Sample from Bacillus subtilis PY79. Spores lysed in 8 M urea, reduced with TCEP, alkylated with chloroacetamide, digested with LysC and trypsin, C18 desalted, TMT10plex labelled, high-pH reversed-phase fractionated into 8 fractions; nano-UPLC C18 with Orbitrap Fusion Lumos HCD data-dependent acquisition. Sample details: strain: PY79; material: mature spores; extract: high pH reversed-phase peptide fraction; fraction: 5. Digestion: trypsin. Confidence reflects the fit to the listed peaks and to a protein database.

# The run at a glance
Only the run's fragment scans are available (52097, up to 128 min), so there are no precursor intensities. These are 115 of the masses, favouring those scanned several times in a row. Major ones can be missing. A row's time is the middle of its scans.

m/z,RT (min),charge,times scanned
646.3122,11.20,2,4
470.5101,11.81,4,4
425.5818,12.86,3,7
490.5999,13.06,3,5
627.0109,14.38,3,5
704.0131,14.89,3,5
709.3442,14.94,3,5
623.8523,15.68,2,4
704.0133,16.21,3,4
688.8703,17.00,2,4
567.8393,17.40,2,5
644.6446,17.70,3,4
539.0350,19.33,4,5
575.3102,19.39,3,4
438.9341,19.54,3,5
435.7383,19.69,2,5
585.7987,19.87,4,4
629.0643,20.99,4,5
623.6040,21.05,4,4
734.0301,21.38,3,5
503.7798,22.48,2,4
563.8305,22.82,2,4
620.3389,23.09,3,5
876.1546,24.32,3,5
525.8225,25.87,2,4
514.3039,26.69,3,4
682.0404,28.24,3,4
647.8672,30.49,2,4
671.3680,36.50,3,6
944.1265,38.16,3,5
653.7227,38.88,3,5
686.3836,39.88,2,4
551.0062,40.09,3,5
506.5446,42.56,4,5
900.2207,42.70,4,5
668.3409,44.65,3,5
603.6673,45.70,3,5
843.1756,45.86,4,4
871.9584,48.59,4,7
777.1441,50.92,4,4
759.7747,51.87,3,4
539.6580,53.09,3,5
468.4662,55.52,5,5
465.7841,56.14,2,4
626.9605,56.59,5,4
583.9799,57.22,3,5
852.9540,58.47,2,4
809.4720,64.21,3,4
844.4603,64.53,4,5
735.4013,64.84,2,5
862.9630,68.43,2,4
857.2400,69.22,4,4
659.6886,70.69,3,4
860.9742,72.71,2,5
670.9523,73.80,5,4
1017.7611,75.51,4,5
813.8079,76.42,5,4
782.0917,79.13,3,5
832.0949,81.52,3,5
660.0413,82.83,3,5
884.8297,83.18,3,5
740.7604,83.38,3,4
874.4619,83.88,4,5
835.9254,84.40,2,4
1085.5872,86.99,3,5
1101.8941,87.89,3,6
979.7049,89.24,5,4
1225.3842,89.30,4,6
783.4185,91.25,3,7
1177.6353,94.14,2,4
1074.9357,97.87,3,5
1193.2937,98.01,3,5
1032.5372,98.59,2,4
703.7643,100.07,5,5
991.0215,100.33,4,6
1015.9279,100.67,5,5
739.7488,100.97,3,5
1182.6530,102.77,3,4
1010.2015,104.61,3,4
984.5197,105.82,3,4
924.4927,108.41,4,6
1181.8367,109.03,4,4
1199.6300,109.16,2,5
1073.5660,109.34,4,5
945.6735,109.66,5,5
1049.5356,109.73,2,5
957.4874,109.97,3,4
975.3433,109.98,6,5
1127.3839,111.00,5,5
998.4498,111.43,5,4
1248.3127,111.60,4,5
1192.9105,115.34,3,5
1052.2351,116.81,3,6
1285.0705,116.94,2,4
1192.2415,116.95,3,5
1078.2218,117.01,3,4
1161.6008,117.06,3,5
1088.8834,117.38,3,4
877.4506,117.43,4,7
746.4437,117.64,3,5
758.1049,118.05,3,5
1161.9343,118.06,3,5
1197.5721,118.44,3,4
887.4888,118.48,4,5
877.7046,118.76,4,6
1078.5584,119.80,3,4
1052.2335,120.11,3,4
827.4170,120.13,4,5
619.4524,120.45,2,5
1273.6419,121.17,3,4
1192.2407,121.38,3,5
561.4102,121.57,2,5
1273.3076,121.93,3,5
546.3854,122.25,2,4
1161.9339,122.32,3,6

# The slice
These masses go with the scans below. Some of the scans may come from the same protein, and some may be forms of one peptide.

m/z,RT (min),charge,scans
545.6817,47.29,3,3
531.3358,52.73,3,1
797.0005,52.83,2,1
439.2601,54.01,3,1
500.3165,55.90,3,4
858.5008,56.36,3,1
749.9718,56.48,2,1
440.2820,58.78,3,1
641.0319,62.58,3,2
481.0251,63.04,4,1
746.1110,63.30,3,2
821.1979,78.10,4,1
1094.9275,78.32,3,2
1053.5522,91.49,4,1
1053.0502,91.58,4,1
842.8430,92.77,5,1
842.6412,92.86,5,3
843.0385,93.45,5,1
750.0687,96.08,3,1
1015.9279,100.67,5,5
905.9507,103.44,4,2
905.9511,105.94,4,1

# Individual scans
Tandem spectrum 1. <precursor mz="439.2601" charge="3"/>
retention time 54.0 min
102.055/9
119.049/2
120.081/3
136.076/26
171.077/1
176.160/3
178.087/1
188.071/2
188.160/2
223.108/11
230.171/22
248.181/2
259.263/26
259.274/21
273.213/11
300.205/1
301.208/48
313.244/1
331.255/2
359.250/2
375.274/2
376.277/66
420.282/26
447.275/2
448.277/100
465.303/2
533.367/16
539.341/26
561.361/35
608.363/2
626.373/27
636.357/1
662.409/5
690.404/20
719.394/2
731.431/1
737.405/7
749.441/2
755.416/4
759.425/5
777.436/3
Marked peaks:
  376.277 y1 +K[+229.1629]
  539.341 y2 +Y
  626.373 y3 +S
  755.416 y4 +E
  301.208 b1 +[+229.1629]-A
  448.277 b2 +F
  561.361 b3 +I
  690.404 b4 +E
  777.436 b5 +S
  359.250 y1-17
  608.363 y3-18
  737.405 y4-18
  759.425 b5-18
  273.213 a1
  420.282 a2
  533.367 a3
  662.409 a4
  749.441 a5
  102.055 imm(E)
  120.081 imm(F)
  136.076 imm(Y)
  230.171 tag ion
Potential peptides:
#1 [+229.1629]-AFIESYK[+229.1629]: 99%
Source protein: FMN-dependent NADH:quinone oxidoreductase 2 (azoR2, O32224)

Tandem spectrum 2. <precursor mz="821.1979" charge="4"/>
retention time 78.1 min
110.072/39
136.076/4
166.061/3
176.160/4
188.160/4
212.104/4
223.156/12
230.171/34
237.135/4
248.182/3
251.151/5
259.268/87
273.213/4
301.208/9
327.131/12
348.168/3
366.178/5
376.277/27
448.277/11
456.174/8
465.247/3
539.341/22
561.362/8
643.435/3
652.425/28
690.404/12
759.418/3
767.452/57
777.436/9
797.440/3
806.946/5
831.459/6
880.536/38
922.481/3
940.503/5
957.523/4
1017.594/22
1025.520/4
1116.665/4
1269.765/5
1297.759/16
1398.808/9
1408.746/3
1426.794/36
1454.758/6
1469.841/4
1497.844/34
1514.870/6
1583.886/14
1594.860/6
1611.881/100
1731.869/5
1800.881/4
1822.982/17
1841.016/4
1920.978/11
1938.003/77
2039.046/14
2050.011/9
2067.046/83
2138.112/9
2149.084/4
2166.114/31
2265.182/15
Compared with scan 1, the neutral mass is about 1966.00 Da heavier. Recurring here: that scan's b1, b2, b3, b4, b5, y1 and y2.
Marked peaks:
  376.277 y1 +K[+229.1629]
  539.341 y2 +Y
  652.425 y3 +L
  767.452 y4 +D
  880.536 y5 +I
  1017.594 y6 +H
  1116.665 y7 +V
  301.208 b1 +[+229.1629]-A
  448.277 b2 +F
  561.362 b3 +I
  690.404 b4 +E
  777.436 b5 +S
  940.503 b6 +Y
  1297.759 b7 +K[+229.1629]
  1426.794 b8 +E
  1497.844 b9 +A
  1611.881 b10 +N
  1822.982 b12 +PN
  1938.003 b13 +D
  2067.046 b14 +E
  2166.114 b15 +V
  2265.182 b16 +V
  1408.746 y20-18^2
  922.481 b6-18
  1594.860 b10-17
  797.440 b10-18^2
  1920.978 b13-17
  2050.011 b14-17
  1025.520 b14-17^2
  2149.084 b15-17
  273.213 a1
  1269.765 a7
  1398.808 a8
  1469.841 a9
  1583.886 a10
  2039.046 a14
  2138.112 a15
  212.104 int NP
  223.156 int HI-28
  237.135 int VH
  251.151 int HI
  327.131 int PND
  366.178 int HID
  456.174 int PNDE
  465.247 int EVVH
  110.072 imm(H)
  136.076 imm(Y)
  230.171 tag ion
Potential peptides:
#1 [+229.1629]-AFIESYK[+229.1629]EANPNDEVVHIDLYK[+229.1629]: 99%
Source protein: FMN-dependent NADH:quinone oxidoreductase 2 (azoR2, O32224)

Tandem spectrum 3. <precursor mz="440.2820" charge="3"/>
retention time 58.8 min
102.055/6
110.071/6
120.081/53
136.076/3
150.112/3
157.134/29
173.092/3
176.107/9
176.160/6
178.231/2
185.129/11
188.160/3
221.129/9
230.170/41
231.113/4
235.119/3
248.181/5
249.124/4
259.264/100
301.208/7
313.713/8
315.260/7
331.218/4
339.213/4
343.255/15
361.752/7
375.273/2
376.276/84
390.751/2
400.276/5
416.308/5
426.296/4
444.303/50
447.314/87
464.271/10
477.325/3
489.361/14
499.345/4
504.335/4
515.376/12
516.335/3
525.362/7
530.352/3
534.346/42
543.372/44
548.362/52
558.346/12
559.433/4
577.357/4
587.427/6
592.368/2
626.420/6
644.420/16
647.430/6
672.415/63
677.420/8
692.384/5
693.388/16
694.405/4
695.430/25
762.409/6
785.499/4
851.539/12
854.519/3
Marked peaks:
  376.276 y1 +K[+229.1629]
  447.314 y2 +A
  534.346 y3 +S
  647.430 y4 +L
  343.255 b1 +[+229.1629]-L
  444.303 b2 +T
  543.372 b3 +V
  672.415 b4 +E
  785.499 b5 +L
  516.335 y3-18
  426.296 b2-18
  525.362 b3-18
  854.519 b6-18
  315.260 a1
  416.308 a2
  515.376 a3
  644.420 a4
  102.055 imm(E)
  230.170 tag ion
Potential peptides:
#1 [+229.1629]-LTVELSAK[+229.1629]: 99%
Source protein: Large ribosomal subunit protein bL9 (rplI, P37437)

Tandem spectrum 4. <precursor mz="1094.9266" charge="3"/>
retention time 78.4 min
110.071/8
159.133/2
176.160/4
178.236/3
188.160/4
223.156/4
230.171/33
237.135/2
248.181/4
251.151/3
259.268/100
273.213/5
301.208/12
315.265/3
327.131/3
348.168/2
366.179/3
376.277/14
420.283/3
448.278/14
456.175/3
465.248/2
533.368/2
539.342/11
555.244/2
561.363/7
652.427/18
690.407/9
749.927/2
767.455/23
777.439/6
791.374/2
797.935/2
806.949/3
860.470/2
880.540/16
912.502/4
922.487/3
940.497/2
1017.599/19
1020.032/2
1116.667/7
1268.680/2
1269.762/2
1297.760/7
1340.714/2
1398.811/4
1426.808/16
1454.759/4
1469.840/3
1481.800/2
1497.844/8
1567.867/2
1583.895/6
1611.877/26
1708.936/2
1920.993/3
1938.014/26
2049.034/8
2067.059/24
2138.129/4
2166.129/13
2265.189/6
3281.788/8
Marked peaks:
  376.277 y1 +K[+229.1629]
  539.342 y2 +Y
  652.427 y3 +L
  767.455 y4 +D
  880.540 y5 +I
  1017.599 y6 +H
  1116.667 y7 +V
  301.208 b1 +[+229.1629]-A
  448.278 b2 +F
  561.363 b3 +I
  690.407 b4 +E
  777.439 b5 +S
  940.497 b6 +Y
  1297.760 b7 +K[+229.1629]
  1426.808 b8 +E
  1497.844 b9 +A
  1611.877 b10 +N
  1708.936 b11 +P
  1938.014 b13 +ND
  2067.059 b14 +E
  2166.129 b15 +V
  2265.189 b16 +V
  922.487 b6-18
  797.935 b10-17^2
  1920.993 b13-17
  2049.034 b14-18
  273.213 a1
  420.283 a2
  533.368 a3
  912.502 a6
  1269.762 a7
  1398.811 a8
  1469.840 a9
  1583.895 a10
  2138.129 a15
  3281.788 prec
  223.156 int HI-28
  237.135 int VH
  251.151 int HI
  327.131 int PND
  366.179 int HID
  456.175 int PNDE
  465.248 int EVVH
  555.244 int PNDEV
  110.071 imm(H)
  230.171 tag ion
Potential peptides:
#1 [+229.1629]-AFIESYK[+229.1629]EANPNDEVVHIDLYK[+229.1629] selected as M+1: 99%
Source protein: FMN-dependent NADH:quinone oxidoreductase 2 (azoR2, O32224)

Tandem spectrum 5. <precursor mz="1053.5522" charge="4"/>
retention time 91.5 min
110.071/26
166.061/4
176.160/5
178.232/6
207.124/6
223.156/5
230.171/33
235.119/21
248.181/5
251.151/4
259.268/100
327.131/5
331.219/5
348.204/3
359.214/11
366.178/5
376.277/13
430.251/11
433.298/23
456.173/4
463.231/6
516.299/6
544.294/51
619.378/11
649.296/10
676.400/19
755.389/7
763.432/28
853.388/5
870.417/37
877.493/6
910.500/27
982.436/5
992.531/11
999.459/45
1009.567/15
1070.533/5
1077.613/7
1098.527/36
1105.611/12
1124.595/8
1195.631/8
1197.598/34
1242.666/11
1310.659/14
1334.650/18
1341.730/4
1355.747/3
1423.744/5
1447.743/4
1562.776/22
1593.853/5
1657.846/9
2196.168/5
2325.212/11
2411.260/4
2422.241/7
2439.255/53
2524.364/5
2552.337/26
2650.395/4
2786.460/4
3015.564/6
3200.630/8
Marked peaks:
  376.277 y1 +K[+229.1629]
  433.298 y2 +G
  619.378 y3 +W
  676.400 y4 +G
  763.432 y5 +S
  910.500 y6 +F
  1009.567 y7 +V
  1124.595 y8 +D
  1195.631 y9 +A
  1310.659 y10 +D
  1423.744 y11 +I
  1657.846 y13 +PH
  359.214 b1 +[+229.1629]-E
  430.251 b2 +A
  544.294 b3 +N
  755.389 b5 +PN
  870.417 b6 +D
  999.459 b7 +E
  1098.527 b8 +V
  1197.598 b9 +V
  1334.650 b10 +H
  1447.743 b11 +I
  1562.776 b12 +D
  2196.168 b15 +LYK[+229.1629]
  2325.212 b16 +E
  2439.255 b17 +N
  2552.337 b18 +I
  2786.460 b20 +PH
  3200.630 b24
  853.388 b6-17
  982.436 b7-17
  2422.241 b17-17
  331.219 a1
  516.299 a3
  1070.533 a8
  2411.260 a17
  207.124 int PH-28
  223.156 int HI-28
  235.119 int PH
  251.151 int HI
  327.131 int PND
  348.204 int IPH
  366.178 int HID
  456.173 int PNDE
  463.231 int PHID
  649.296 int PHIDAD
  110.071 imm(H)
  230.171 tag ion
Potential peptides:
#1 [+229.1629]-EANPNDEVVHIDLYK[+229.1629]ENIPHIDADVFSGWGK[+229.1629] selected as M+2: 95%
Source protein: FMN-dependent NADH:quinone oxidoreductase 2 (azoR2, O32224)

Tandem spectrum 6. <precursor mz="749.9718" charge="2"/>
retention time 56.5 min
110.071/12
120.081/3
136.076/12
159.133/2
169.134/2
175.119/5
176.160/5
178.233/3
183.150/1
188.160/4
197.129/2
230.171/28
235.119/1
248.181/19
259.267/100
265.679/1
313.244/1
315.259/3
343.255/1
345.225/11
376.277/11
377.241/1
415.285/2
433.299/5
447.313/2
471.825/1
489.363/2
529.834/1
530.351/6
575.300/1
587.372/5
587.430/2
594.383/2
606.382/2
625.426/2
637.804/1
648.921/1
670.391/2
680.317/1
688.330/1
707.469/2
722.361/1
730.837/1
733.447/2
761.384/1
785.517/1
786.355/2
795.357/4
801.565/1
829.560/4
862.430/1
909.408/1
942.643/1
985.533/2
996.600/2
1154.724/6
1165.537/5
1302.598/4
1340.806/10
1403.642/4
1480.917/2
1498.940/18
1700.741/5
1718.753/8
Marked peaks:
  175.119 y1 +R
  345.225 y3 +GI
  670.391 y6 +LPD
  587.430 b1 +[+229.1629]-K[+229.1629]
  829.560 b3 +LE
  942.643 b4 +L
  471.825 b4^2
  1154.724 b6 +PD
  606.382 b7^2 +G
  801.565 a3
  1498.940 prec
  230.171 tag ion
Potential peptides:
#1 [+229.1629]-K[+229.1629]LELPDGIR: 90%
Source protein: Large ribosomal subunit protein bL9 (rplI, P37437)

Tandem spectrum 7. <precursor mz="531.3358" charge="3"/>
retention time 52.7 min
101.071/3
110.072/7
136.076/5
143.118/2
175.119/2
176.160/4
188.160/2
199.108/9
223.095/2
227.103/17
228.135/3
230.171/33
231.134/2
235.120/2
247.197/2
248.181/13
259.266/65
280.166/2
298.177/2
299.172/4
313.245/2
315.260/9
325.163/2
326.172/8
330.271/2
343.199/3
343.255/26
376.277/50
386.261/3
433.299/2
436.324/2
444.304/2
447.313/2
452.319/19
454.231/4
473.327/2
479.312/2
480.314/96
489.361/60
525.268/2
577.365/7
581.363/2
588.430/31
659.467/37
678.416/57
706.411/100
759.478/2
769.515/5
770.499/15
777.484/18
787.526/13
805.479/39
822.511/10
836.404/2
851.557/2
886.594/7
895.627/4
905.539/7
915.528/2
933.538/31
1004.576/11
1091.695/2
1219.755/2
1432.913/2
Marked peaks:
  376.277 y1 +K[+229.1629]
  489.361 y2 +L
  588.430 y3 +V
  659.467 y4 +A
  787.526 y5 +Q
  886.594 y6 +V
  343.255 b1 +[+229.1629]-L
  480.314 b2 +H
  577.365 b3 +P
  706.411 b4 +E
  805.479 b5 +V
  933.538 b6 +Q
  1004.576 b7 +A
  770.499 y5-17
  915.528 b6-18
  315.260 a1
  452.319 a2
  678.416 a4
  777.484 a5
  905.539 a6
  199.108 int PE-28
  227.103 int PE
  228.135 int VQ
  235.120 int HP
  299.172 int VQA
  326.172 int PEV
  454.231 int PEVQ
  525.268 int PEVQA
  101.071 imm(Q)
  110.072 imm(H)
  230.171 tag ion
Potential peptides:
#1 [+229.1629]-LHPEVQAVLK[+229.1629]: 99%
Source protein: Large ribosomal subunit protein bL9 (rplI, P37437)

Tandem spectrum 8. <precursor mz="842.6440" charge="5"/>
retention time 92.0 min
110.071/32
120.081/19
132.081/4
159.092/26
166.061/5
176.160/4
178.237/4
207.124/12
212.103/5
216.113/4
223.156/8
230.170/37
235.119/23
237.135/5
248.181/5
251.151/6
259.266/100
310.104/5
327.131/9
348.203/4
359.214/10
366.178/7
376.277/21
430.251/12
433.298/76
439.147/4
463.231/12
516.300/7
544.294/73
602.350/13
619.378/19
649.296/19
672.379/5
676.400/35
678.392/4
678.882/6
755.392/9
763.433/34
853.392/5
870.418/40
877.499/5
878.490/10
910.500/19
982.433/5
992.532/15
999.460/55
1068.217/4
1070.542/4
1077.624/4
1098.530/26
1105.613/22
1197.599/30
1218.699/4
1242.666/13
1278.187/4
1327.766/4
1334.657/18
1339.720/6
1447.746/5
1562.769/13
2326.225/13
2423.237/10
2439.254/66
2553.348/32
Marked peaks:
  376.277 y1 +K[+229.1629]
  433.298 y2 +G
  619.378 y3 +W
  676.400 y4 +G
  763.433 y5 +S
  910.500 y6 +F
  359.214 b1 +[+229.1629]-E
  430.251 b2 +A
  544.294 b3 +N
  755.392 b5 +PN
  870.418 b6 +D
  999.460 b7 +E
  1098.530 b8 +V
  1197.599 b9 +V
  1334.657 b10 +H
  1447.746 b11 +I
  1562.769 b12 +D
  2439.254 b17
  602.350 y3-17
  853.392 b6-17
  982.433 b7-17
  516.300 a3
  1070.542 a8
  207.124 int PH-28
  212.103 int NP
  223.156 int HI-28
  235.119 int PH
  237.135 int VH
  251.151 int HI
  327.131 int PND
  348.203 int IPH
  366.178 int HID
  463.231 int PHID
  649.296 int PHIDAD
  110.071 imm(H)
  120.081 imm(F)
  159.092 imm(W)
  230.170 tag ion
Potential peptides:
#1 [+229.1629]-EANPNDEVVHIDLYK[+229.1629]ENIPHIDADVFSGWGK[+229.1629]: 99%
Source protein: FMN-dependent NADH:quinone oxidoreductase 2 (azoR2, O32224)

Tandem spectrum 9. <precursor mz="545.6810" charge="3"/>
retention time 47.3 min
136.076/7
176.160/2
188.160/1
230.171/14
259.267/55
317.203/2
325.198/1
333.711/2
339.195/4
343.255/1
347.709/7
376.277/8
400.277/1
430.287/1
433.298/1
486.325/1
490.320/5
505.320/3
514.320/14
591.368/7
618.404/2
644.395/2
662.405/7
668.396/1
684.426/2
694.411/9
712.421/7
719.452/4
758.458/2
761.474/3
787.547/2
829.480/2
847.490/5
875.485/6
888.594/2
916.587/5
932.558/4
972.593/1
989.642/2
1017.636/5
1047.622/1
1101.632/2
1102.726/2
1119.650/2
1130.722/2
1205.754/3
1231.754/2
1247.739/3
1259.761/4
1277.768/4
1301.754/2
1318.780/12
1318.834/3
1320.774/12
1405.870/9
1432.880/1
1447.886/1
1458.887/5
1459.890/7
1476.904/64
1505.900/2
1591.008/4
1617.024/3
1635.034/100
Marked peaks:
  376.277 y1 +K[+229.1629]
  505.320 y2 +E
  618.404 y3 +L
  719.452 y4 +T
  1205.754 y6 +K[+229.1629]E
  1318.834 y7 +L
  317.203 b1 +[+229.1629]-S
  430.287 b2 +L
  787.547 b3 +K[+229.1629]
  916.587 b4 +E
  1017.636 b5 +T
  1130.722 b6 +L
  1259.761 b7 +E
  888.594 a4
  989.642 a5
  1102.726 a6
  1635.034 prec
  230.171 tag ion
Potential peptides:
#1 [+229.1629]-SLK[+229.1629]ETLEK[+229.1629]: 90%
Source protein: Large ribosomal subunit protein bL9 (rplI, P37437)

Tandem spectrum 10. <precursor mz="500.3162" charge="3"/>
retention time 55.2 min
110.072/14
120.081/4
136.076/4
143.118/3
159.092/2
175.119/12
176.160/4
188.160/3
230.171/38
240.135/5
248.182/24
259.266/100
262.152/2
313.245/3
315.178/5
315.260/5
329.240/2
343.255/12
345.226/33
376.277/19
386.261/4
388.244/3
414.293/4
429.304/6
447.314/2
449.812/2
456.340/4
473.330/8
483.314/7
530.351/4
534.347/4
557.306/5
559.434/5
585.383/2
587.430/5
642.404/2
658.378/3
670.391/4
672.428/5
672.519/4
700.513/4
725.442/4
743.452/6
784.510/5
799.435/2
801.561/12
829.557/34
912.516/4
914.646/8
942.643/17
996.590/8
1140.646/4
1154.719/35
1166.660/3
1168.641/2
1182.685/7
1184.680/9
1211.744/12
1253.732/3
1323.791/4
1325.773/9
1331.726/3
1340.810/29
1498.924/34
The same neutral mass as scan 6, in a different charge state. Recurring here: that scan's b1, b3, b4, b6, y1, y3 and y6.
Marked peaks:
  175.119 y1 +R
  345.226 y3 +GI
  557.306 y5 +PD
  670.391 y6 +L
  799.435 y7 +E
  912.516 y8 +L
  587.430 b1 +[+229.1629]-K[+229.1629]
  700.513 b2 +L
  829.557 b3 +E
  942.643 b4 +L
  1154.719 b6 +PD
  1211.744 b7 +G
  559.434 a1
  672.519 a2
  801.561 a3
  914.646 a4
  230.171 tag ion
Potential peptides:
#1 [+229.1629]-K[+229.1629]LELPDGIR: 99%
Source protein: Large ribosomal subunit protein bL9 (rplI, P37437)

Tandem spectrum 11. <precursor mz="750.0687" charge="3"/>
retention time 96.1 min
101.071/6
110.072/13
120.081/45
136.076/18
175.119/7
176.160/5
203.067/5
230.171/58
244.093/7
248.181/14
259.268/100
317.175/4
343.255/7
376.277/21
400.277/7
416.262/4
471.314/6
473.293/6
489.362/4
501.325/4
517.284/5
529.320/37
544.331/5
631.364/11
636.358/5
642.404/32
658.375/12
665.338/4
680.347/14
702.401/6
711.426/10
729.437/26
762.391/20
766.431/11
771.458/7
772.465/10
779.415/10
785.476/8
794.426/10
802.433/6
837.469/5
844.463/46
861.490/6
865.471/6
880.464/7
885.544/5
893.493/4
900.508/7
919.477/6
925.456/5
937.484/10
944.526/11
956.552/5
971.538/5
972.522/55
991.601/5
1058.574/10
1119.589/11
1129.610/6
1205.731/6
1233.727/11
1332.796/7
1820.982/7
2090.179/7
Marked peaks:
  785.476 y4
  900.508 y5 +D
  971.538 y6 +A
  1058.574 y7 +S
  1129.610 y8 +A
  343.255 b1 +[+229.1629]-L
  400.277 b2 +G
  529.320 b3 +E
  642.404 b4 +L
  729.437 b5 +S
  844.463 b6 +D
  972.522 b7 +Q
  1119.589 b8 +F
  1820.982 b13
  711.426 b5-18
  501.325 a3
  944.526 a7
  203.067 int SD
  244.093 int DQ
  473.293 int DK[+229.1629]
  544.331 int ADK[+229.1629]
  631.364 int SADK[+229.1629]
  636.358 int DK[+229.1629]Y
  101.071 imm(Q)
  120.081 imm(F)
  136.076 imm(Y)
  230.171 tag ion
Potential peptides:
#1 [+229.1629]-LGELSDQFASADK[+229.1629]YVF: 99%
Source protein: FMN-dependent NADH:quinone oxidoreductase 2 (azoR2, O32224)

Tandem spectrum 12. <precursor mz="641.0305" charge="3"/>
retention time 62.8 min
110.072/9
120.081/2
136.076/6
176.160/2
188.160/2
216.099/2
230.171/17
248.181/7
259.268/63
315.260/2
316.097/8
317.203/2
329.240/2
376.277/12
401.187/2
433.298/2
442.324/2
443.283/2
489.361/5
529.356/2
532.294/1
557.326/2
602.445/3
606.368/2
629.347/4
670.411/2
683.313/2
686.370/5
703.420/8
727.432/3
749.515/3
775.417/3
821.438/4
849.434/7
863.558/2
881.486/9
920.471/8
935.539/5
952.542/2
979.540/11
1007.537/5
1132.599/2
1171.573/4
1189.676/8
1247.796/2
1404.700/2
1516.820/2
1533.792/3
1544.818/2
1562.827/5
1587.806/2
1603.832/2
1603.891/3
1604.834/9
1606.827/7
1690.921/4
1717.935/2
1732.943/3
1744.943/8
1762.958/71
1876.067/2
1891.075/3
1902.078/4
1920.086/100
Marked peaks:
  376.277 y1 +K[+229.1629]
  489.361 y2 +I
  602.445 y3 +L
  749.515 y4 +F
  863.558 y5 +N
  443.283 b2 +[+229.1629]-NV
  629.347 b4 +AD
  686.370 b5 +G
  849.434 b6 +Y
  920.471 b7 +A
  1171.573 b9 +HN
  1544.818 b12 +FLI
  821.438 a6
  1516.820 a12
  1920.086 prec
  110.072 imm(H)
  120.081 imm(F)
  136.076 imm(Y)
  230.171 tag ion
Potential peptides:
#1 [+229.1629]-NVADGYAHNFLIK[+229.1629] selected as M+1: 90%
Source protein: Large ribosomal subunit protein bL9 (rplI, P37437)

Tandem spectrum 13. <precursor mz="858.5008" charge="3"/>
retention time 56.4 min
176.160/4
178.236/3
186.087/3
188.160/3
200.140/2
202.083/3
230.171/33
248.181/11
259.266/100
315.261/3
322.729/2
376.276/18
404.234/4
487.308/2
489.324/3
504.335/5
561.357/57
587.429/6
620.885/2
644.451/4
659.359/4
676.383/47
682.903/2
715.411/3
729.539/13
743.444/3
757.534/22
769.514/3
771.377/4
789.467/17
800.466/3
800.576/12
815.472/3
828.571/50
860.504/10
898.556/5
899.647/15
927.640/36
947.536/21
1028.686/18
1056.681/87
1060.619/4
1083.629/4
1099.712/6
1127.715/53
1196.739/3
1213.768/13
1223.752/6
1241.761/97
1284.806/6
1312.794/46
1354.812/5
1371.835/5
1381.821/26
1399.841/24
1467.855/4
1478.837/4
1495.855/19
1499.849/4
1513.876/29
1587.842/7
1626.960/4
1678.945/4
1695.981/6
Marked peaks:
  376.276 y1 +K[+229.1629]
  504.335 y2 +Q
  561.357 y3 +G
  676.383 y4 +N[+0.9840]
  789.467 y5 +L
  860.504 y6 +A
  947.536 y7 +S
  1060.619 y8 +I
  587.429 b1 +[+229.1629]-K[+229.1629]
  644.451 b2 +G
  322.729 b2^2
  757.534 b3 +L
  828.571 b4 +A
  927.640 b5 +V
  1056.681 b6 +E
  1127.715 b7 +A
  1241.761 b8 +N
  1312.794 b9 +A
  1399.841 b10 +S
  1513.876 b11 +N
  1626.960 b12 +I
  487.308 y2-17
  659.359 y4-17
  1223.752 b8-18
  1381.821 b10-18
  1495.855 b11-18
  1695.981 b13-18
  729.539 a3
  800.576 a4
  899.647 a5
  1028.686 a6
  1213.768 a8
  1284.806 a9
  1371.835 a10
  186.087 int AN
  202.083 int SN
  230.171 tag ion
Potential peptides:
#1 [+229.1629]-K[+229.1629]GLAVEANASNISALN[+0.9840]GQK[+229.1629]: 99%
Source protein: Large ribosomal subunit protein bL9 (rplI, P37437)

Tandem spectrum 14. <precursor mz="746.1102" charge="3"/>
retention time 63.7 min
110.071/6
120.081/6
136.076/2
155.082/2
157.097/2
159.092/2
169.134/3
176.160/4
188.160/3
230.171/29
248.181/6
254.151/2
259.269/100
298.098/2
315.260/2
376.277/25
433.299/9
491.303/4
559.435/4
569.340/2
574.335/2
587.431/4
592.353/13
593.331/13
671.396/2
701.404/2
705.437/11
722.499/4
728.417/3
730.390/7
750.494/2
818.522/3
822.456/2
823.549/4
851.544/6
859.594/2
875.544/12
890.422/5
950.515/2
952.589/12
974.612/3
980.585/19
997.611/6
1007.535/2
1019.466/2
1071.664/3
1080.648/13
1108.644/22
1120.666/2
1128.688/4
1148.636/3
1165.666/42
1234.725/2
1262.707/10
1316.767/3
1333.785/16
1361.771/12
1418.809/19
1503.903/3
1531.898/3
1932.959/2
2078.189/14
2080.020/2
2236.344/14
Marked peaks:
  376.277 y1 +K[+229.1629]
  491.303 y2 +D
  592.353 y3 +T
  705.437 y4 +L
  818.522 y5 +L
  875.544 y6 +G
  974.612 y7 +V
  1071.664 y8 +P
  1128.688 y9 +G
  587.431 b1 +[+229.1629]-K[+229.1629]
  750.494 b2 +Y
  851.544 b3 +T
  980.585 b4 +E
  1108.644 b5 +Q
  1165.666 b6 +G
  1418.809 b9 +PVG
  1531.898 b10 +L
  1148.636 b6-17
  559.435 a1
  722.499 a2
  823.549 a3
  952.589 a4
  1080.648 a5
  1503.903 a10
  155.082 int GP
  157.097 int VG
  254.151 int GPV
  136.076 imm(Y)
  230.171 tag ion
Potential peptides:
#1 [+229.1629]-K[+229.1629]YTEQGPVGLLTDK[+229.1629]: 99%
Source protein: FMN-dependent NADH:quinone oxidoreductase 2 (azoR2, O32224)

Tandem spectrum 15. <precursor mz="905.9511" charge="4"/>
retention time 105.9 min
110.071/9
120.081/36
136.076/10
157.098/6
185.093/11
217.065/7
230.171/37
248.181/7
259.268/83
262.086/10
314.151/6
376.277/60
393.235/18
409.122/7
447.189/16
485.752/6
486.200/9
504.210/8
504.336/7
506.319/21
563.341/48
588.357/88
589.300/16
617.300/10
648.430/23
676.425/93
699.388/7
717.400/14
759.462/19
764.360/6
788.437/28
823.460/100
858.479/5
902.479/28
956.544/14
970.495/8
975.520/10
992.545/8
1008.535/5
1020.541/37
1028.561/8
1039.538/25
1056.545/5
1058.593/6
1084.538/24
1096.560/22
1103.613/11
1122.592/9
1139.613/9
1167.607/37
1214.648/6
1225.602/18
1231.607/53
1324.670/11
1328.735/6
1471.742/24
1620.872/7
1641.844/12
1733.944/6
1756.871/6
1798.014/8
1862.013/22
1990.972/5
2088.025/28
Marked peaks:
  376.277 y1 +K[+229.1629]
  588.357 y3 +PD
  717.400 y4 +E
  788.437 y5 +A
  902.479 y6 +N
  1039.538 y7 +H
  1096.560 y8 +G
  1225.602 y9 +E
  1324.670 y10 +V
  1471.742 y11 +F
  1641.844 y13 +GI
  393.235 b1 +[+229.1629]-Y
  506.319 b2 +I
  563.341 b3 +G
  676.425 b4 +I
  823.460 b5 +M[+15.9949]
  699.388 y4-18
  759.462 b5-64
  648.430 a4
  157.098 int GV
  185.093 int PS
  110.071 imm(H)
  120.081 imm(F)
  136.076 imm(Y)
  230.171 tag ion
Potential peptides:
#1 [+229.1629]-YIGIM[+15.9949]MN[+0.9840]FFGVPSFEGIFVEGHNAEPDK[+229.1629]: 75%
#2 [+229.1629]-YIGIM[+15.9949]MNFFGVPSFEGIFVEGHNAEPDK[+229.1629] selected as M+1: 15%
Source protein: a variant or close relative of FMN-dependent NADH:quinone oxidoreductase 2 (azoR2, O32224)

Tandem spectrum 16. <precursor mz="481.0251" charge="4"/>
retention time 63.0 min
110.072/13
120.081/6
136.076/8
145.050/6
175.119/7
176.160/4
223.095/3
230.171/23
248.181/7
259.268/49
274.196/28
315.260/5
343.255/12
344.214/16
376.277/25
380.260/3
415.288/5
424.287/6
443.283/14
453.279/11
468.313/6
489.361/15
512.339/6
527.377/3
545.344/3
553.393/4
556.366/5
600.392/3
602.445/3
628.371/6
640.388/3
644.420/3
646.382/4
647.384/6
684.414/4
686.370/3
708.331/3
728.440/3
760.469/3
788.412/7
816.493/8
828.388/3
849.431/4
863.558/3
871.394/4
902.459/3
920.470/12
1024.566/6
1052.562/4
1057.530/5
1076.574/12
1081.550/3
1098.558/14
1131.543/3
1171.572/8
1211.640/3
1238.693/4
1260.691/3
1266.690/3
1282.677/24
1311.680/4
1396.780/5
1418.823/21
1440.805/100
Marked peaks:
  376.277 y1 +K[+229.1629]
  489.361 y2 +I
  602.445 y3 +L
  863.558 y5 +NF
  344.214 b1 +[+229.1629]-N
  443.283 b2 +V
  686.370 b5 +ADG
  849.431 b6 +Y
  920.470 b7 +A
  1057.530 b8 +H
  1171.572 b9 +N
  902.459 b7-18
  415.288 a2
  110.072 imm(H)
  120.081 imm(F)
  136.076 imm(Y)
  230.171 tag ion
Potential peptides:
#1 [+229.1629]-NVADGYAHNFLIK[+229.1629] selected as M+1: 99%
Source protein: Large ribosomal subunit protein bL9 (rplI, P37437)

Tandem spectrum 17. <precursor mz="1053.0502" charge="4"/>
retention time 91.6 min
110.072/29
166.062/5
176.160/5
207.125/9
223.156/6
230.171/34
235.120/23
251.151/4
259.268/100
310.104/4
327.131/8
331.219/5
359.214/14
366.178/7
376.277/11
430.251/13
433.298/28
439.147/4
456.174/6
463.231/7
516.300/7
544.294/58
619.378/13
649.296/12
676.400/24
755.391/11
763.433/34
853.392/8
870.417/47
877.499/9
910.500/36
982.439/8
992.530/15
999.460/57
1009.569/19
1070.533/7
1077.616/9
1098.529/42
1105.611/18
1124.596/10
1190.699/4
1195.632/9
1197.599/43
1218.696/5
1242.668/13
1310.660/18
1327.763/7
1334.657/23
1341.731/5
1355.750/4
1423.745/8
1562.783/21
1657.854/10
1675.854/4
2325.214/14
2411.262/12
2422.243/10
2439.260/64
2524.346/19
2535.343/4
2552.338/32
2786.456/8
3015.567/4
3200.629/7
The same neutral mass as scan 8, at another charge and at about the same time. Shared peaks include scan 8's b10, b17, y1, y2, y3, y4, y5 and y6.
Marked peaks:
  376.277 y1 +K[+229.1629]
  433.298 y2 +G
  619.378 y3 +W
  676.400 y4 +G
  763.433 y5 +S
  910.500 y6 +F
  1009.569 y7 +V
  1124.596 y8 +D
  1195.632 y9 +A
  1310.660 y10 +D
  1423.745 y11 +I
  1657.854 y13 +PH
  359.214 b1 +[+229.1629]-E
  430.251 b2 +A
  544.294 b3 +N
  755.391 b5 +PN
  870.417 b6 +D
  999.460 b7 +E
  1098.529 b8 +V
  1197.599 b9 +V
  1334.657 b10 +H
  1675.854 b13 +IDL
  2325.214 b16 +YK[+229.1629]E
  2439.260 b17 +N
  2552.338 b18 +I
  2786.456 b20 +PH
  3200.629 b24
  853.392 b6-17
  982.439 b7-17
  2422.243 b17-17
  331.219 a1
  516.300 a3
  1070.533 a8
  2411.262 a17
  2524.346 a18
  207.125 int PH-28
  223.156 int HI-28
  235.120 int PH
  251.151 int HI
  327.131 int PND
  366.178 int HID
  456.174 int PNDE
  463.231 int PHID
  649.296 int PHIDAD
  110.072 imm(H)
  230.171 tag ion
Potential peptides:
#1 [+229.1629]-EANPNDEVVHIDLYK[+229.1629]ENIPHIDADVFSGWGK[+229.1629]: 99%
Source protein: FMN-dependent NADH:quinone oxidoreductase 2 (azoR2, O32224)

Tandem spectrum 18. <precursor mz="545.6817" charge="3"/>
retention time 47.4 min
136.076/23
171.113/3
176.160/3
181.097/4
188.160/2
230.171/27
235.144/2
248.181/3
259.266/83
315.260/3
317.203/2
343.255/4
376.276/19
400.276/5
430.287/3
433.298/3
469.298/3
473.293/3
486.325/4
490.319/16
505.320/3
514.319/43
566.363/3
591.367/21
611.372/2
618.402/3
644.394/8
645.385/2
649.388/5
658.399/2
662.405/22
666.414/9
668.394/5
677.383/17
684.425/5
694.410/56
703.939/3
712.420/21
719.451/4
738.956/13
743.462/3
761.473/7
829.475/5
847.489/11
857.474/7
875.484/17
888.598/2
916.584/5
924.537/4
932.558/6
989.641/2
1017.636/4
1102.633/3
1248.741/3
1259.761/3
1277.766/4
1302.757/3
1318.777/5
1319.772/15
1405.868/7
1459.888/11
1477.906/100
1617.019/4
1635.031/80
Same precursor as scan 9 and at about the same time. Recurring here: that scan's b2, b4, b5, b7, y1, y2, y3 and y4.
Marked peaks:
  376.276 y1 +K[+229.1629]
  505.320 y2 +E
  618.402 y3 +L
  719.451 y4 +T
  317.203 b1 +[+229.1629]-S
  430.287 b2 +L
  916.584 b4 +K[+229.1629]E
  1017.636 b5 +T
  1259.761 b7 +LE
  888.598 a4
  989.641 a5
  1635.031 prec
  230.171 tag ion
Potential peptides:
#1 [+229.1629]-SLK[+229.1629]ETLEK[+229.1629]: 90%
Source protein: Large ribosomal subunit protein bL9 (rplI, P37437)

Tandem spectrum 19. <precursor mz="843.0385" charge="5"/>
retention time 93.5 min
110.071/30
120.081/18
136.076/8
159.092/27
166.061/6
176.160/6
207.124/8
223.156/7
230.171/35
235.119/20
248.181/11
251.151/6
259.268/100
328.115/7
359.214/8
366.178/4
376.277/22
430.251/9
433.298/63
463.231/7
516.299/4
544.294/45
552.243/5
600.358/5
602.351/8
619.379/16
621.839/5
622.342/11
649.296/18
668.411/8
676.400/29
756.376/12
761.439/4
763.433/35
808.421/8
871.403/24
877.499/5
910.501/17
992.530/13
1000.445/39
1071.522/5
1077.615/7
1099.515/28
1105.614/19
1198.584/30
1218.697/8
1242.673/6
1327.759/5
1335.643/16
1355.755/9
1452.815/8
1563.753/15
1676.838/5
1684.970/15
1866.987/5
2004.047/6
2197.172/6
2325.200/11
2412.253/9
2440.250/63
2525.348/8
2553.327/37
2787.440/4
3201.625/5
Marked peaks:
  376.277 y1 +K[+229.1629]
  433.298 y2 +G
  619.379 y3 +W
  676.400 y4 +G
  763.433 y5 +S
  910.501 y6 +F
  359.214 b1 +[+229.1629]-E
  430.251 b2 +A
  544.294 b3 +N
  756.376 b5 +PN[+0.9840]
  871.403 b6 +D
  1000.445 b7 +E
  1099.515 b8 +V
  1198.584 b9 +V
  1335.643 b10 +H
  1563.753 b12 +ID
  1676.838 b13 +L
  2197.172 b15 +YK[+229.1629]
  2440.250 b17 +EN
  2553.327 b18 +I
  2787.440 b20 +PH
  3201.625 b24
  602.351 y3-17
  1866.987 y15-18
  516.299 a3
  1071.522 a8
  2412.253 a17
  2525.348 a18
  207.124 int PH-28
  223.156 int HI-28
  235.119 int PH
  251.151 int HI
  328.115 int PN[+0.9840]D
  366.178 int HID
  463.231 int PHID
  649.296 int PHIDAD
  110.071 imm(H)
  120.081 imm(F)
  136.076 imm(Y)
  159.092 imm(W)
  230.171 tag ion
Potential peptides:
#1 [+229.1629]-EANPN[+0.9840]DEVVHIDLYK[+229.1629]ENIPHIDADVFSGWGK[+229.1629] selected as M+1: 85%
#2 [+229.1629]-EANPN[+0.9840]DEVVHIDLYK[+229.1629]EN[+0.9840]IPHIDADVFSGWGK[+229.1629]: 5%
Source protein: FMN-dependent NADH:quinone oxidoreductase 2 (azoR2, O32224)

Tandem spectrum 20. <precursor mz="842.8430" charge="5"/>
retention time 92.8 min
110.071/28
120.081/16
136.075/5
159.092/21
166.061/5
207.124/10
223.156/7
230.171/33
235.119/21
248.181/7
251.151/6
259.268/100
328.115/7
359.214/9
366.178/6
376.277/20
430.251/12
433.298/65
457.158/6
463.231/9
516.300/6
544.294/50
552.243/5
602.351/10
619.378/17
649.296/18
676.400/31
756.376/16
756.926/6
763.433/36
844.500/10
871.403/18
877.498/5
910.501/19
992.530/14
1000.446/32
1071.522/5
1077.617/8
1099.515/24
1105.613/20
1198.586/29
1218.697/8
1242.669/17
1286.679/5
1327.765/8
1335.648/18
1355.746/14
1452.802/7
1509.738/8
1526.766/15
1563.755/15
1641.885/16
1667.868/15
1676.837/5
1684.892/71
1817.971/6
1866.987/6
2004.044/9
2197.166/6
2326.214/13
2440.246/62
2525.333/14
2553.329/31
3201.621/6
Relative to scan 8, this peptide measures about 0.99 Da heavier. Shared peaks include scan 8's b2, b3, y1, y2, y3, y4, y5 and y6. Moved by the same mass: scan 8's b5 to 756.376, b6 to 871.403, b7 to 1000.446, b8 to 1099.515, b9 to 1198.586.
Marked peaks:
  376.277 y1 +K[+229.1629]
  433.298 y2 +G
  619.378 y3 +W
  676.400 y4 +G
  763.433 y5 +S
  910.501 y6 +F
  359.214 b1 +[+229.1629]-E
  430.251 b2 +A
  544.294 b3 +N
  756.376 b5 +PN[+0.9840]
  871.403 b6 +D
  1000.446 b7 +E
  1099.515 b8 +V
  1198.586 b9 +V
  1335.648 b10 +H
  1563.755 b12 +ID
  1676.837 b13 +L
  2197.166 b15 +YK[+229.1629]
  2326.214 b16 +E
  2440.246 b17 +N
  2553.329 b18 +I
  3201.621 b24
  602.351 y3-17
  1866.987 y15-18
  516.300 a3
  1071.522 a8
  2525.333 a18
  207.124 int PH-28
  223.156 int HI-28
  235.119 int PH
  251.151 int HI
  328.115 int PN[+0.9840]D
  366.178 int HID
  457.158 int PN[+0.9840]DE
  463.231 int PHID
  649.296 int PHIDAD
  110.071 imm(H)
  120.081 imm(F)
  136.075 imm(Y)
  159.092 imm(W)
  230.171 tag ion
Potential peptides:
#1 [+229.1629]-EANPN[+0.9840]DEVVHIDLYK[+229.1629]ENIPHIDADVFSGWGK[+229.1629]: 98%
Source protein: FMN-dependent NADH:quinone oxidoreductase 2 (azoR2, O32224)

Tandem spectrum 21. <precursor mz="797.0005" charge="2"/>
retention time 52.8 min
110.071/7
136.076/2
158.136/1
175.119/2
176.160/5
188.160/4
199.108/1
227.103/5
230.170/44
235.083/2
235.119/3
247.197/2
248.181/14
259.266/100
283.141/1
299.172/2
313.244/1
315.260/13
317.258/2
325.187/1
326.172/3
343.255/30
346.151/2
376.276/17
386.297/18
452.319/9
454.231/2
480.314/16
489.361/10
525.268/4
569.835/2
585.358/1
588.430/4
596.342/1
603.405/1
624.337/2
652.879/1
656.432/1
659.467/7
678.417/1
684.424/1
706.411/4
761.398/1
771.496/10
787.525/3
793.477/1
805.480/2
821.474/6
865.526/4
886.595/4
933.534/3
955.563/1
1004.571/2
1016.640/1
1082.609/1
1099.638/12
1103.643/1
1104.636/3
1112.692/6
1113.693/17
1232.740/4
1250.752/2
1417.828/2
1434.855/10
Marked peaks:
  376.276 y1 +K[+229.1629]
  489.361 y2 +L
  588.430 y3 +V
  659.467 y4 +A
  787.525 y5 +Q
  886.595 y6 +V
  1112.692 y8 +PE
  343.255 b1 +[+229.1629]-L
  480.314 b2 +H
  706.411 b4 +PE
  805.480 b5 +V
  933.534 b6 +Q
  1004.571 b7 +A
  1103.643 b8 +V
  315.260 a1
  452.319 a2
  678.417 a4
  299.172 int VQA
  326.172 int PEV
  454.231 int PEVQ
  525.268 int PEVQA
  624.337 int PEVQAV
  110.071 imm(H)
  230.170 tag ion
  1113.693 y8+i
Potential peptides:
#1 [+229.1629]-LHPEVQAVLK[+229.1629] selected as M+1: 99%
Source protein: Large ribosomal subunit protein bL9 (rplI, P37437)

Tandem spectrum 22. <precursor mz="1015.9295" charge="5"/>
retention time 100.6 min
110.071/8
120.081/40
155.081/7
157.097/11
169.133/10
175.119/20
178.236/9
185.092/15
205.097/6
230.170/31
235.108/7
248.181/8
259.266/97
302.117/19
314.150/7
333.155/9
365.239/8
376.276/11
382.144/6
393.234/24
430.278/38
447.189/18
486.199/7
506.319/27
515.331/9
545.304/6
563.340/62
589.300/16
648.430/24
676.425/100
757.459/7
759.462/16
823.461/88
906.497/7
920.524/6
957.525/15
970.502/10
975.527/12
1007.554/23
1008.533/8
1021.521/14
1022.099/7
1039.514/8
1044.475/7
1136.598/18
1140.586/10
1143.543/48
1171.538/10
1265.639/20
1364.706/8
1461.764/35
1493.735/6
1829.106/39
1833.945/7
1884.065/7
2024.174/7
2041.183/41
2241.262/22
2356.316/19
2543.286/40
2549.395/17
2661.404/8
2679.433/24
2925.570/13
Marked peaks:
  175.119 y1 +R
  430.278 y4 +AIA
  545.304 y5 +D
  1829.106 y12
  2041.183 y14 +PD
  2241.262 y16 +AE
  2679.433 y20
  2925.570 y22 +FV
  393.234 b1 +[+229.1629]-Y
  506.319 b2 +I
  563.340 b3 +G
  676.425 b4 +I
  823.461 b5 +M[+15.9949]
  2024.174 y14-17
  2661.404 y20-18
  759.462 b5-64
  365.239 a1
  648.430 a4
  157.097 int GV
  185.092 int PS
  205.097 int FG
  235.108 int SF
  110.071 imm(H)
  120.081 imm(F)
  230.170 tag ion
Potential peptides:
#1 [+229.1629]-YIGIM[+15.9949]MNFFGVPSFEGIFVEGHN[+0.9840]AEPDK[+229.1629]AQQIK[+229.1629]EDAIAR selected as M+2: 60%
#2 [+229.1629]-YIGIM[+15.9949]MN[+0.9840]FFGVPSFEGIFVEGHNAEPDK[+229.1629]AQQIK[+229.1629]EDAIAR selected as M+2: 15%
#3 [+229.1629]-YIGIM[+15.9949]MNFFGVPSFEGIFVEGHNAEPDK[+229.1629]AQQIK[+229.1629]EDAIAR selected as M+3: 15%
Source protein: a variant or close relative of FMN-dependent NADH:quinone oxidoreductase 2 (azoR2, O32224)

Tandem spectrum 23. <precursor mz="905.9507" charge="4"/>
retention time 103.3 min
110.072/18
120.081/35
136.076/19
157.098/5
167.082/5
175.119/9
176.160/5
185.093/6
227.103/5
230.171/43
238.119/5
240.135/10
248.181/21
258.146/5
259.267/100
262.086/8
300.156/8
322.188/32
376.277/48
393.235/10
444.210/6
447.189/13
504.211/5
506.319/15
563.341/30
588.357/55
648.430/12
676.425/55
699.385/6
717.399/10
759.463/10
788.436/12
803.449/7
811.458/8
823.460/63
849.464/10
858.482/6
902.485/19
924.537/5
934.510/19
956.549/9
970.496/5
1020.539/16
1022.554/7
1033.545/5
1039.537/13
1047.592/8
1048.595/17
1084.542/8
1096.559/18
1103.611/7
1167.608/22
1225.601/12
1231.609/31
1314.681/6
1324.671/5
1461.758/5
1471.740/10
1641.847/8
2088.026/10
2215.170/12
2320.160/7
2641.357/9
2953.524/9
Marked peaks:
  376.277 y1 +K[+229.1629]
  588.357 y3 +PD
  717.399 y4 +E
  788.436 y5 +A
  902.485 y6 +N
  1039.537 y7 +H
  1096.559 y8 +G
  1225.601 y9 +E
  1324.671 y10 +V
  1471.740 y11 +F
  1641.847 y13 +GI
  393.235 b1 +[+229.1629]-Y
  506.319 b2 +I
  563.341 b3 +G
  676.425 b4 +I
  823.460 b5 +M[+15.9949]
  699.385 y4-18
  759.463 b5-64
  648.430 a4
  157.098 int GV
  167.082 int PS-18
  185.093 int PS
  227.103 int EP
  300.156 int EGI
  110.072 imm(H)
  120.081 imm(F)
  136.076 imm(Y)
  230.171 tag ion
Potential peptides:
#1 [+229.1629]-YIGIM[+15.9949]MN[+0.9840]FFGVPSFEGIFVEGHNAEPDK[+229.1629]: 75%
#2 [+229.1629]-YIGIM[+15.9949]MNFFGVPSFEGIFVEGHNAEPDK[+229.1629] selected as M+1: 15%
Source protein: a variant or close relative of FMN-dependent NADH:quinone oxidoreductase 2 (azoR2, O32224)

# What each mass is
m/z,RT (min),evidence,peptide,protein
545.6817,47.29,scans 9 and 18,[+229.1629]-SLK[+229.1629]ETLEK[+229.1629],rplI
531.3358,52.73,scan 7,[+229.1629]-LHPEVQAVLK[+229.1629],rplI
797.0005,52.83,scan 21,[+229.1629]-LHPEVQAVLK[+229.1629] selected as M+1,rplI
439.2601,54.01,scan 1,[+229.1629]-AFIESYK[+229.1629],azoR2
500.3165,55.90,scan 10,[+229.1629]-K[+229.1629]LELPDGIR,rplI
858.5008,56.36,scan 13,[+229.1629]-K[+229.1629]GLAVEANASNISALN[+0.9840]GQK[+229.1629],rplI
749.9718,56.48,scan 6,[+229.1629]-K[+229.1629]LELPDGIR,rplI
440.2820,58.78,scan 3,[+229.1629]-LTVELSAK[+229.1629],rplI
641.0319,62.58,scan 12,[+229.1629]-NVADGYAHNFLIK[+229.1629] selected as M+1,rplI
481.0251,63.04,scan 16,[+229.1629]-NVADGYAHNFLIK[+229.1629] selected as M+1,rplI
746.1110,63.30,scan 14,[+229.1629]-K[+229.1629]YTEQGPVGLLTDK[+229.1629],azoR2
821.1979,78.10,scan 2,[+229.1629]-AFIESYK[+229.1629]EANPNDEVVHIDLYK[+229.1629],azoR2
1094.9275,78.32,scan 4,[+229.1629]-AFIESYK[+229.1629]EANPNDEVVHIDLYK[+229.1629] selected as M+1,azoR2
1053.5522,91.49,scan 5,[+229.1629]-EANPNDEVVHIDLYK[+229.1629]ENIPHIDADVFSGWGK[+229.1629] selected as M+2,azoR2
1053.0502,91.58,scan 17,[+229.1629]-EANPNDEVVHIDLYK[+229.1629]ENIPHIDADVFSGWGK[+229.1629],azoR2
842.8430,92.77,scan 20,[+229.1629]-EANPN[+0.9840]DEVVHIDLYK[+229.1629]ENIPHIDADVFSGWGK[+229.1629],azoR2
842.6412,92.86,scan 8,[+229.1629]-EANPNDEVVHIDLYK[+229.1629]ENIPHIDADVFSGWGK[+229.1629],azoR2
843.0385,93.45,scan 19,[+229.1629]-EANPN[+0.9840]DEVVHIDLYK[+229.1629]ENIPHIDADVFSGWGK[+229.1629] selected as M+1,azoR2
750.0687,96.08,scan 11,[+229.1629]-LGELSDQFASADK[+229.1629]YVF,azoR2
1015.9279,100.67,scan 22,[+229.1629]-YIGIM[+15.9949]MNFFGVPSFEGIFVEGHN[+0.9840]AEPDK[+229.1629]AQQIK[+229.1629]EDAIAR selected as M+2 (uncertain),a variant or close relative of azoR2
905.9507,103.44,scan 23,[+229.1629]-YIGIM[+15.9949]MN[+0.9840]FFGVPSFEGIFVEGHNAEPDK[+229.1629] (uncertain),a variant or close relative of azoR2
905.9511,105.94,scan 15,[+229.1629]-YIGIM[+15.9949]MN[+0.9840]FFGVPSFEGIFVEGHNAEPDK[+229.1629] (uncertain),a variant or close relative of azoR2

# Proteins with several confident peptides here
- Scans 1, 2, 4, 5, 8, 11, 14, 15, 17, 19, 20, 22 and 23: 7 peptides of FMN-dependent NADH:quinone oxidoreductase 2 (azoR2, O32224) or of its close relatives.
- Scans 3, 6, 7, 9, 10, 12, 13, 16, 18 and 21: 6 peptides of Large ribosomal subunit protein bL9 (rplI, P37437). These scans cover residues 20-51, 67-82, 114-122 and 133-142 of its 149 residues.